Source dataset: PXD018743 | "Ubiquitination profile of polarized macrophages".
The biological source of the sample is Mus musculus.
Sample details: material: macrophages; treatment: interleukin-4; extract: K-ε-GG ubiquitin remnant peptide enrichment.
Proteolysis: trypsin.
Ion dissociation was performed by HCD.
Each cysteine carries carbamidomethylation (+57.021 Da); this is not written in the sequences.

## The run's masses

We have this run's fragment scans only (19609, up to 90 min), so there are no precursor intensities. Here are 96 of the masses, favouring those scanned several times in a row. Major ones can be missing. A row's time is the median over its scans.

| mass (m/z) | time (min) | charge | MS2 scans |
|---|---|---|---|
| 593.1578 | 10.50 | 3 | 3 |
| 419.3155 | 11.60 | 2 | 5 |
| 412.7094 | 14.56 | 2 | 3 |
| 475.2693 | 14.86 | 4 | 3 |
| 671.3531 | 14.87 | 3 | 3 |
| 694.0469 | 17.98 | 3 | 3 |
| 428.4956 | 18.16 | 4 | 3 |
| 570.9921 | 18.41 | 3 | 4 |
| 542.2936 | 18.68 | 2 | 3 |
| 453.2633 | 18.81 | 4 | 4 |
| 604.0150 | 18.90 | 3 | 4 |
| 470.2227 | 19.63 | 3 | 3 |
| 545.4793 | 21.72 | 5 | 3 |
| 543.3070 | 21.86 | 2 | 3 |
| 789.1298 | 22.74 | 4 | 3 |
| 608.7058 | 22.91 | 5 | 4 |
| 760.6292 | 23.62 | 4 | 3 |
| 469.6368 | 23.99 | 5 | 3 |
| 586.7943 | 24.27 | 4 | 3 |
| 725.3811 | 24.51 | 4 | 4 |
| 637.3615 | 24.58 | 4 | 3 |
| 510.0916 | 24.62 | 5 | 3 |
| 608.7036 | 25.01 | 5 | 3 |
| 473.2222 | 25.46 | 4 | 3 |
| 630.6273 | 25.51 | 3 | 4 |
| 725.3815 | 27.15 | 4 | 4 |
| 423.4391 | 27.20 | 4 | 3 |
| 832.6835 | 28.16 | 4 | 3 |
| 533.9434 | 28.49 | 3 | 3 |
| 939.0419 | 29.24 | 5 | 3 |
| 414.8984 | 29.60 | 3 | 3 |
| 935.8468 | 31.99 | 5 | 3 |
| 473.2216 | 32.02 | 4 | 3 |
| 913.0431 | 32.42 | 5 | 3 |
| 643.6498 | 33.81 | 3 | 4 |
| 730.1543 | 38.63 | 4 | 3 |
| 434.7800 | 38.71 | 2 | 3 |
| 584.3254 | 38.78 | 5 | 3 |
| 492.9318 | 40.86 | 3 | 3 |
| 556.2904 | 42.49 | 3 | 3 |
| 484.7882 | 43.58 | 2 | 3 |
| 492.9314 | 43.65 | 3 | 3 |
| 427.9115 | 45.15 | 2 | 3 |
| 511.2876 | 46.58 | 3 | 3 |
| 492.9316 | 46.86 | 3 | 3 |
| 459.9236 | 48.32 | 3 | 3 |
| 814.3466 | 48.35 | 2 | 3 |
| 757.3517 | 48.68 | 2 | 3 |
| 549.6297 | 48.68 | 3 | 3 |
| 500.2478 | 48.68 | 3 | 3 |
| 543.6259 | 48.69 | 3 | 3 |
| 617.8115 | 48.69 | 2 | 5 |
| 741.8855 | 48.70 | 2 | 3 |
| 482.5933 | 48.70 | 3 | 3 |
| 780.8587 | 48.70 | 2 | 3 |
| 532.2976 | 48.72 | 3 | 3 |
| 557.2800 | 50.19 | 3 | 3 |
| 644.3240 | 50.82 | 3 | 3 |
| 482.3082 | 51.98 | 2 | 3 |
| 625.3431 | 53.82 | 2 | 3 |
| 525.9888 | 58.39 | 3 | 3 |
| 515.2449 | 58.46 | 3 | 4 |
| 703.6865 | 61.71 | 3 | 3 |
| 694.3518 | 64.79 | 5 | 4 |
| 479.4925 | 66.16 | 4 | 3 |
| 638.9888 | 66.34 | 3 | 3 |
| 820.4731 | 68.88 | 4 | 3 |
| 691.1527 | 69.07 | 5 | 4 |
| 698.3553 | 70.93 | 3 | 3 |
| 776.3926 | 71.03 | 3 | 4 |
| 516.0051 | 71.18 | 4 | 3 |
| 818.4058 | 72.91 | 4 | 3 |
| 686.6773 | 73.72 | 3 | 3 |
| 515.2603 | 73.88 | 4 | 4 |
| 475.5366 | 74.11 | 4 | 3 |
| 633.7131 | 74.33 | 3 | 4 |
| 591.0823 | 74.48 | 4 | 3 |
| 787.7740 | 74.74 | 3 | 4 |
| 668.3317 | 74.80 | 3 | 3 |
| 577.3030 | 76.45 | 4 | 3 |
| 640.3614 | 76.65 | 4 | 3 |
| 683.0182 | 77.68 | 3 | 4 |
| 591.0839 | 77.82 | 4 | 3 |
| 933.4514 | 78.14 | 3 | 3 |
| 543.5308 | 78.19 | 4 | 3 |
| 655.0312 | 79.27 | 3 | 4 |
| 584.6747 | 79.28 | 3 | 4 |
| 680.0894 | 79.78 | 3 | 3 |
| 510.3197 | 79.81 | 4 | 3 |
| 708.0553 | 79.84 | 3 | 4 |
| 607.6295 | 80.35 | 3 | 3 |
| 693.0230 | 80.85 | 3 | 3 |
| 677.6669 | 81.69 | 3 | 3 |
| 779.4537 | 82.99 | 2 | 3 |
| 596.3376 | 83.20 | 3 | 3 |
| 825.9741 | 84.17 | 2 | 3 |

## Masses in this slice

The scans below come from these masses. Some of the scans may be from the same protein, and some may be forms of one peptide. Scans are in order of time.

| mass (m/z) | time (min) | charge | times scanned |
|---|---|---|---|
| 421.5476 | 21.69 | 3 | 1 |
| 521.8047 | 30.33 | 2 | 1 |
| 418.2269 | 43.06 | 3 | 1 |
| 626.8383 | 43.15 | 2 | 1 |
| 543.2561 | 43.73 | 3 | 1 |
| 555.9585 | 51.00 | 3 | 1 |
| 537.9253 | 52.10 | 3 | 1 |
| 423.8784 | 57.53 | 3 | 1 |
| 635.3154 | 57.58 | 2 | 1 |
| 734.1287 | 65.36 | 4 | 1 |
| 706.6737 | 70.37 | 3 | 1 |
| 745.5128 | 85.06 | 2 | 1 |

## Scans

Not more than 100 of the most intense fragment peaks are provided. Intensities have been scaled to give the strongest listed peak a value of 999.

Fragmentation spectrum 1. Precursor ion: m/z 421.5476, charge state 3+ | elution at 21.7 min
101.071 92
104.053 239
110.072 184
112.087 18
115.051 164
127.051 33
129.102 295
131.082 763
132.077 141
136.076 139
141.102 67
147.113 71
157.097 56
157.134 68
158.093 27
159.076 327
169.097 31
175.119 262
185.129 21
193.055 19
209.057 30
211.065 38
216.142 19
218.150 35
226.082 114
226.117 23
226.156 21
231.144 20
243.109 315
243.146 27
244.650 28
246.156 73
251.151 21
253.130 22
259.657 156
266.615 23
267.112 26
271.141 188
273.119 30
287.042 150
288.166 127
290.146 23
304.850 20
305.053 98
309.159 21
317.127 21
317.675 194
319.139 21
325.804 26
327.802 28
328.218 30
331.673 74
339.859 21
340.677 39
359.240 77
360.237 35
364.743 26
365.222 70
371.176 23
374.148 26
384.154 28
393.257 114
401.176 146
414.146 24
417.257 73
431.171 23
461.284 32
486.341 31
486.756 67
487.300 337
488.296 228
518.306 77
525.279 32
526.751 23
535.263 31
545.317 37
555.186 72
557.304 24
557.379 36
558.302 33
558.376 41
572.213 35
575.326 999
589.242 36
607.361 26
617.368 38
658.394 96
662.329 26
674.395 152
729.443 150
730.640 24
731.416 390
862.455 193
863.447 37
Labelled peaks:
imm(Q) 101.071
imm(M) 104.053
imm(R-NH3) 112.087
internal-GV-CO 129.102
a(2) 131.082
internal-GV 157.097
y(1)-NH3 158.093
b(2) 159.076
y(1) 175.119
internal-NQ 243.109
y(3)++ 244.650
b(3) 273.119
y(4)++ 288.166
internal-QMG 317.127
internal-NQM 374.148
b(4)-NH3 384.154
b(4) 401.176
y(2) 417.257
internal-NQMG 431.171
y(8)-H2O++ 486.756
y(3) 488.296
y(4)-NH3 558.302
b(6)-NH3 572.213
y(4) 575.326
b(6) 589.242
y(5) 674.395
y(6) 731.416
y(7) 862.455
Call: SANQMGVSAK(gg)R (confidence 99%)

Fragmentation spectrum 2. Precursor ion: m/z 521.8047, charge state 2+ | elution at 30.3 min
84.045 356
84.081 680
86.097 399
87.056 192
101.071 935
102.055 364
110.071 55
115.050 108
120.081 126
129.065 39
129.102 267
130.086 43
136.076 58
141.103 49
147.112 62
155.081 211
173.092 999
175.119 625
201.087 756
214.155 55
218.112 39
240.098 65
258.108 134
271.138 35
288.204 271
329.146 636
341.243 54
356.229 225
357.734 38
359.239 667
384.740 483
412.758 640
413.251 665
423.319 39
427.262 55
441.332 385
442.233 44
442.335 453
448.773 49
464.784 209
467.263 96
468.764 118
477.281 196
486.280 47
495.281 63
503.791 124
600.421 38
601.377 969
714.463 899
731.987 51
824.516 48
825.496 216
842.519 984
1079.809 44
Labelled peaks:
imm(E-H2O) 84.045
imm(L/I) 86.097
imm(Q) 101.071
imm(E) 102.055
a(2) 173.092
y(1) 175.119
b(2) 201.087
internal-EQ-H2O 240.098
internal-EQ 258.108
y(2) 288.204
b(3) 329.146
internal-LK(gg) 356.229
y(5)++ 357.734
y(3) 359.239
y(6)-NH3++ 413.251
b(4) 442.233
y(7)-H2O++ 477.281
y(7)++ 486.280
y(4) 601.377
y(5) 714.463
y(6)-NH3 825.496
y(6) 842.519
Call: AEQLK(gg)ALR (confidence 99%)

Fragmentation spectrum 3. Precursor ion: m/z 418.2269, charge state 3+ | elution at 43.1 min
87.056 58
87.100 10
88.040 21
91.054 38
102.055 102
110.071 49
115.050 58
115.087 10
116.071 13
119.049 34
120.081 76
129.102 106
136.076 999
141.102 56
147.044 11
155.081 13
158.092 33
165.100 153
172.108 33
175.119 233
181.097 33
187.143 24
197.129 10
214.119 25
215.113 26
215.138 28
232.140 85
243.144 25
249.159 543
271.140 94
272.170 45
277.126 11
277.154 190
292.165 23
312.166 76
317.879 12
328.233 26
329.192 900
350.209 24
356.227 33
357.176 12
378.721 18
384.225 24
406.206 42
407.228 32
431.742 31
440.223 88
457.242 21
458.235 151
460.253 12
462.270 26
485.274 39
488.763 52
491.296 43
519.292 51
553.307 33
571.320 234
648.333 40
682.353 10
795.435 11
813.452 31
Labelled peaks:
imm(E) 102.055
imm(Y) 136.076
internal-PG 155.081
y(1)-NH3 158.092
y(3)++ 165.100
y(1) 175.119
y(2)-NH3 215.113
y(2) 232.140
a(2) 249.159
b(2) 277.154
y(3)-NH3 312.166
internal-K(gg)L-CO 328.233
y(3) 329.192
internal-K(gg)L 356.227
internal-YK(gg) 406.206
y(6)++ 407.228
y(4)-H2O 440.223
y(4) 458.235
internal-K(gg)LE 485.274
y(7)++ 488.763
internal-LYK(gg) 519.292
y(5)-H2O 553.307
y(5) 571.320
internal-YK(gg)LE 648.333
b(4) 682.353
b(5) 795.435
y(6) 813.452
Call: YLYK(gg)LEPGR (confidence 99%)

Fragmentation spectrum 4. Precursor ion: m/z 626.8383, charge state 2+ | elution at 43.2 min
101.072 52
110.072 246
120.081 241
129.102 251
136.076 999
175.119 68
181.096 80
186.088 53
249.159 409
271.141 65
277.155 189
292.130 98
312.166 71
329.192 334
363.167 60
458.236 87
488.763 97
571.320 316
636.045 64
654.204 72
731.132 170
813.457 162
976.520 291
The same neutral mass as scan 3, at another charge and at about the same time. The peaks in common include scan 3's b(2), y(1), y(3), y(4), y(5), y(6) and y(7)++.
Labelled peaks:
imm(Y) 136.076
y(1) 175.119
a(2) 249.159
b(2) 277.155
y(3)-NH3 312.166
y(3) 329.192
y(4) 458.236
y(7)++ 488.763
y(5) 571.320
y(6) 813.457
y(7) 976.520
Call: YLYK(gg)LEPGR (confidence 99%)

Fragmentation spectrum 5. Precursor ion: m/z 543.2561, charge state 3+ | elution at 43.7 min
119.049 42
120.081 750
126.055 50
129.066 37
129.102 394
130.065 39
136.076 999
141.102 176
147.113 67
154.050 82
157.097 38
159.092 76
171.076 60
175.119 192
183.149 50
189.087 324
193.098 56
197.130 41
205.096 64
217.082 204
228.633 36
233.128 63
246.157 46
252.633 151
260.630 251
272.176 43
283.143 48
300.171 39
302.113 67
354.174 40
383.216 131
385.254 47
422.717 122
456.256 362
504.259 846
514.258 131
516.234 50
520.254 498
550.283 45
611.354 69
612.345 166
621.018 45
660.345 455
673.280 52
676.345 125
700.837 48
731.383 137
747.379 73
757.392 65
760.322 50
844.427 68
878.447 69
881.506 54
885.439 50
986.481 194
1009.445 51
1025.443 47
Labelled peaks:
imm(F) 120.081
y(1) 175.119
a(2) 189.087
b(2) 217.082
y(4)++ 252.633
y(4) 504.259
b(4) 516.234
y(6) 660.345
y(7) 731.383
y(8) 878.447
b(9) 1025.443
Call: SEGK(gg)SM(ox)FAGVPTMR (confidence 95%)

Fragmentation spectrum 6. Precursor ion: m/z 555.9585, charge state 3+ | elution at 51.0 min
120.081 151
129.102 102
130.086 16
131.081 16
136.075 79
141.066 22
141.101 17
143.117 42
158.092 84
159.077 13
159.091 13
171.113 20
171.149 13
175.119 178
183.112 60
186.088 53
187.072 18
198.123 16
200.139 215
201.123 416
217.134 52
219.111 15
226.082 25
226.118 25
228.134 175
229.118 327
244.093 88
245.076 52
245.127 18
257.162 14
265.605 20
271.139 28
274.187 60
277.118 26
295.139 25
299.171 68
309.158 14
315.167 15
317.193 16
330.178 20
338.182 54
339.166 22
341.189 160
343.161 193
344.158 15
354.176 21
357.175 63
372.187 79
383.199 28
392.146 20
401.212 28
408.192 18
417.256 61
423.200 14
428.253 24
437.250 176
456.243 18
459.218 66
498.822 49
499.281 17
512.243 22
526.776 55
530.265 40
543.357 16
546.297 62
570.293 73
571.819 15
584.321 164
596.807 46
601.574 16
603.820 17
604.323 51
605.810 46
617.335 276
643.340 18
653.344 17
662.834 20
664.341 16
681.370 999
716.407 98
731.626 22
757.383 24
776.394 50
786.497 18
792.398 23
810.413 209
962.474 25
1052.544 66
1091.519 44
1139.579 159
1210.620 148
Labelled peaks:
imm(F) 120.081
internal-AS-CO 131.081
imm(Y) 136.075
internal-AS-H2O 141.066
y(1)-NH3 158.092
internal-AS 159.077
y(1) 175.119
internal-NL-CO 200.139
a(2) 201.123
internal-PF-CO 217.134
internal-EN-H2O 226.082
internal-NL 228.134
b(2) 229.118
internal-EN 244.093
internal-PF 245.127
y(2)-NH3 257.162
y(2) 274.187
internal-NLA 299.171
a(3) 315.167
internal-SK(gg) 330.178
internal-ENL-H2O 339.166
y(5)++ 341.189
b(3) 343.161
internal-K(gg)E-H2O 354.176
internal-ENL 357.175
internal-K(gg)E 372.187
internal-ASK(gg) 401.212
internal-PFY 408.192
y(3) 437.250
b(4) 456.243
internal-SK(gg)E 459.218
y(7)++ 526.776
y(8)++ 570.293
y(4) 584.321
y(9)-H2O++ 596.807
y(9)++ 605.810
y(10)-H2O++ 653.344
y(5)-NH3 664.341
y(5) 681.370
y(6)-H2O 792.398
y(6) 810.413
y(7) 1052.544
y(8) 1139.579
y(9) 1210.620
Call: VENLASK(gg)EPFYVR (confidence 99%)

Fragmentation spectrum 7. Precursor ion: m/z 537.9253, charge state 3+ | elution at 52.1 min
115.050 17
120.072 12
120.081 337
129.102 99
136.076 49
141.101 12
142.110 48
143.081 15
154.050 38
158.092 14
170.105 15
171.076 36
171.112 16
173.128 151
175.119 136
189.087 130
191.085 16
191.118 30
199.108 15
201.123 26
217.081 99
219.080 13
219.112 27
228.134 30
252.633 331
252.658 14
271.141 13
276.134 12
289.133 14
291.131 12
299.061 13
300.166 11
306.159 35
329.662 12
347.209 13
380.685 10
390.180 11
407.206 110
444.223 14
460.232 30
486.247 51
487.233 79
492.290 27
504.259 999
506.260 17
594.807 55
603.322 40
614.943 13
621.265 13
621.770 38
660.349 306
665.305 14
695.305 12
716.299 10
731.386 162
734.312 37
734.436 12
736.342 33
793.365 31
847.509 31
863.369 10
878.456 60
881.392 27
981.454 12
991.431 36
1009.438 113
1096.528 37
Relative to scan 5, this peptide measures about 15.99 Da lighter. The peaks in common include that scan's b(2), y(1), y(4), y(4)++, y(6), y(7) and y(8). Moved by the same mass: that scan's b(9) to 1009.438.
Labelled peaks:
imm(F) 120.081
y(1)-NH3 158.092
internal-PT-CO 171.112
y(1) 175.119
a(2) 189.087
internal-SM-CO 191.085
internal-FA-CO 191.118
internal-PT 199.108
b(2) 217.081
internal-SM 219.080
internal-FA 219.112
internal-AGV 228.134
y(4)++ 252.633
internal-FAG 276.134
y(2)-NH3 289.133
internal-GK(gg) 300.166
y(2) 306.159
y(3)-NH3 390.180
y(3) 407.206
y(4)-H2O 486.247
y(4)-NH3 487.233
y(4) 504.259
y(5) 603.322
y(6) 660.349
b(6)-H2O 716.299
y(7) 731.386
b(6) 734.312
b(7)-H2O 863.369
y(8) 878.456
b(9)-H2O 991.431
b(9) 1009.438
y(10) 1096.528
Call: SEGK(gg)SMFAGVPTMR (confidence 99%)

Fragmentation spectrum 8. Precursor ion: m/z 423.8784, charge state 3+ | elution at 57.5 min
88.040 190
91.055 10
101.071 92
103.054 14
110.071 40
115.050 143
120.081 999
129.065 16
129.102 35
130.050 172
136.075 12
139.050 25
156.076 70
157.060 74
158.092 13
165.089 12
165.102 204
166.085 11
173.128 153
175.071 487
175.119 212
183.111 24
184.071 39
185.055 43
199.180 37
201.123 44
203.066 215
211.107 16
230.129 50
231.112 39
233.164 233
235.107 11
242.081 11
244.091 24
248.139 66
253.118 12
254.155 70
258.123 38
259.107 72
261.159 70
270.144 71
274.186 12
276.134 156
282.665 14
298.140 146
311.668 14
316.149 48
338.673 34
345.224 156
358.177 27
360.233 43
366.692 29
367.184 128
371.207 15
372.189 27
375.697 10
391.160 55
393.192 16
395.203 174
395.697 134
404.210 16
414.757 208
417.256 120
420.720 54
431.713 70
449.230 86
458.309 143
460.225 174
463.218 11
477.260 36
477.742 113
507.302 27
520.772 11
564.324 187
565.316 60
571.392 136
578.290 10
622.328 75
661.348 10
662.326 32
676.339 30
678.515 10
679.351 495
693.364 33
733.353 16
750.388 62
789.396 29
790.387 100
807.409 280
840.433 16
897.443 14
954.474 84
Labelled peaks:
a(1) 88.040
imm(Q) 101.071
imm(F) 120.081
y(1)-NH3 158.092
internal-SL-CO 173.128
a(2) 175.071
y(1) 175.119
internal-SL-H2O 183.111
b(2)-H2O 185.055
internal-SL 201.123
b(2) 203.066
internal-LF-CO 233.164
internal-QD 244.091
internal-FQ-CO 248.139
internal-LF 261.159
internal-FQ 276.134
y(3)++ 282.665
b(3)-H2O 298.140
b(3) 316.149
internal-FQD 391.160
y(5)-H2O++ 395.203
y(5)-NH3++ 395.697
y(5)++ 404.210
y(2) 417.256
b(4) 463.218
y(6)++ 477.742
y(3) 564.324
y(4)-NH3 662.326
y(4) 679.351
y(5)-H2O 789.396
y(5)-NH3 790.387
y(5) 807.409
y(6) 954.474
Call: DSLFQDFK(gg)R (confidence 99%)

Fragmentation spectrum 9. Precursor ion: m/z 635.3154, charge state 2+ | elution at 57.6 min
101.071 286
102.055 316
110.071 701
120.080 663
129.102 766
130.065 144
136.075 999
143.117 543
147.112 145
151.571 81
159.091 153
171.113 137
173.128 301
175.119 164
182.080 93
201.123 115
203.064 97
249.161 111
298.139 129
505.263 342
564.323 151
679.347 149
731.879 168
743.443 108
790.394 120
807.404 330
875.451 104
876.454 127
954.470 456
The same neutral mass as scan 8, at another charge and at about the same time. The peaks in common include that scan's b(2), y(1), y(3), y(4), y(5) and y(6).
Labelled peaks:
imm(Q) 101.071
imm(F) 120.080
y(1) 175.119
b(2) 203.064
b(3)-H2O 298.139
y(3) 564.323
y(4) 679.347
y(5) 807.404
y(6) 954.470
Call: DSLFQDFK(gg)R (confidence 99%)

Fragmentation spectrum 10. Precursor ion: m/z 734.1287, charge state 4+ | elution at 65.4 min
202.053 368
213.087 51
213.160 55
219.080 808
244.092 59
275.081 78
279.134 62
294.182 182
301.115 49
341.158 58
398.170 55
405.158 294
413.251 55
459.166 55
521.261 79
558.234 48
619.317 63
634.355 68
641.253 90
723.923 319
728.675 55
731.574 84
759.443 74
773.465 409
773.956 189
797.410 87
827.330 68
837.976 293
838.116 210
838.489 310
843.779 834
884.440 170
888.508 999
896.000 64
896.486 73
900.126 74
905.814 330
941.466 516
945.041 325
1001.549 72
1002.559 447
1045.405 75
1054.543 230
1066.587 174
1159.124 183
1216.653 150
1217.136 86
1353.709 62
Labelled peaks:
internal-PD 213.087
b(2) 219.080
internal-QD 244.092
y(2) 294.182
internal-DGQ 301.115
b(3)-CH4SO 341.158
b(3) 405.158
internal-PDGQQD 641.253
y(12)++ 723.923
y(13)++ 773.465
y(14)++ 837.976
y(22)+++ 843.779
y(15)++ 888.508
y(23)+++ 905.814
y(16)++ 945.041
y(17)++ 1002.559
b(9) 1045.405
y(18)++ 1066.587
y(20)++ 1159.124
y(21)++ 1216.653
Call: AM(ox)WPDGQQDITEVTK(gg)RPLTAGTLFK (confidence 98%)

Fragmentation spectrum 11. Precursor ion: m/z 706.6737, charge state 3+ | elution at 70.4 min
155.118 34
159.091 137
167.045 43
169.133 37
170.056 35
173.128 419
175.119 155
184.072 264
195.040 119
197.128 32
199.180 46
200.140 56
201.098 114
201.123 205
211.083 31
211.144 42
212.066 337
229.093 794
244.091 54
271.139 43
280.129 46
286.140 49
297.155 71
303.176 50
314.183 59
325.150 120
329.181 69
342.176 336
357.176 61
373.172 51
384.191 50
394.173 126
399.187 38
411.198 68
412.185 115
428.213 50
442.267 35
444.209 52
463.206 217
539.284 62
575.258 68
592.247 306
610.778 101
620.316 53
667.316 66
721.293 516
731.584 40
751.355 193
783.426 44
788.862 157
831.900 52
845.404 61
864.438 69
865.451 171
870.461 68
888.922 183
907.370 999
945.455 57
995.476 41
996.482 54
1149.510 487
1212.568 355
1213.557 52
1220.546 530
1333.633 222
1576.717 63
Labelled peaks:
imm(W) 159.091
internal-LS-CO 173.128
y(1) 175.119
a(2) 201.098
internal-LS 201.123
b(2)-H2O 211.083
b(2)-NH3 212.066
b(2) 229.093
internal-GDA 244.091
internal-LGD 286.140
y(2) 303.176
a(3) 314.183
b(3)-NH3 325.150
b(3) 342.176
internal-LGDA 357.176
internal-SLGD 373.172
b(4)-H2O 411.198
b(4)-NH3 412.185
y(3) 463.206
y(7)++ 575.258
y(4) 592.247
y(8)++ 610.778
y(9)++ 667.316
y(5) 721.293
y(12)++ 788.862
y(13)++ 845.404
y(14)++ 888.922
y(6) 907.370
y(15)++ 945.455
y(7) 1149.510
y(8) 1220.546
y(9) 1333.633
y(12) 1576.717
Call: NNLSLGDALAK(gg)WEECQR (confidence 99%)

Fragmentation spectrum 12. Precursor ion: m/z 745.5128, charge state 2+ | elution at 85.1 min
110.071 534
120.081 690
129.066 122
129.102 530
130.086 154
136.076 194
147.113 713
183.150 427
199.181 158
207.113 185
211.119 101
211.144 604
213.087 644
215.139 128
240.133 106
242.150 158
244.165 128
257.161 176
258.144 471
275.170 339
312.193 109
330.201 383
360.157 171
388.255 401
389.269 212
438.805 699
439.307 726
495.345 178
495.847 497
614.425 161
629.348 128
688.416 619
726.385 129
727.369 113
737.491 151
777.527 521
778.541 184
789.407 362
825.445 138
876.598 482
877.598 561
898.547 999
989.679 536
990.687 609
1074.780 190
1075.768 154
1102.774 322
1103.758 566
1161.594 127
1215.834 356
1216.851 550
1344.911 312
Labelled peaks:
y(1)-H2O 129.102
y(1)-NH3 130.086
y(1) 147.113
b(2)-NH3 211.119
y(2)-H2O 257.161
y(2)-NH3 258.144
y(2) 275.170
y(3) 388.255
b(7)++ 389.269
b(8)++ 438.805
b(8)++ isotope 439.307
b(9)++ 495.345
y(5) 614.425
b(7) 777.527
b(8) 876.598
b(9) 989.679
b(9) isotope 990.687
b(10) 1102.774
b(11) 1215.834
Call: ARLIPIIVLLLQK (confidence 99%)

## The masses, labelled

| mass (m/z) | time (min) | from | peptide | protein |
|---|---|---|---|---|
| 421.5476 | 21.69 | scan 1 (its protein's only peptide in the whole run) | SANQMGVSAK(gg)R | Med27 (rests on one peptide) |
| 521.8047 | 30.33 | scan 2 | AEQLK(gg)ALR | Myo1g |
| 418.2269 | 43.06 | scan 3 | YLYK(gg)LEPGR | Myo1g |
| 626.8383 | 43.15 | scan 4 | YLYK(gg)LEPGR | Myo1g |
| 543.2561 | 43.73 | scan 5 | SEGK(gg)SM(ox)FAGVPTMR | Surf4 |
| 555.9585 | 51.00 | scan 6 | VENLASK(gg)EPFYVR | Myo1g |
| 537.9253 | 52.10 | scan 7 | SEGK(gg)SMFAGVPTMR | Surf4 |
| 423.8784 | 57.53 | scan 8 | DSLFQDFK(gg)R | Myo1g |
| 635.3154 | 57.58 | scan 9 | DSLFQDFK(gg)R | Myo1g |
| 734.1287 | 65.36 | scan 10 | AM(ox)WPDGQQDITEVTK(gg)RPLTAGTLFK | Myo1g |
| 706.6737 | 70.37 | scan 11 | NNLSLGDALAK(gg)WEECQR | Pnpla2 |
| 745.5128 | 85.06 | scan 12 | ARLIPIIVLLLQK | Myo1g |

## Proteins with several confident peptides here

- Scans 2, 3, 4, 6, 8, 9, 10 and 12: 6 peptides of Unconventional myosin-Ig (Myo1g, Q5SUA5). These scans cover residues 543-551, 563-587, 594-606, 713-725, 860-867 and 901-909 of its 1024 residues.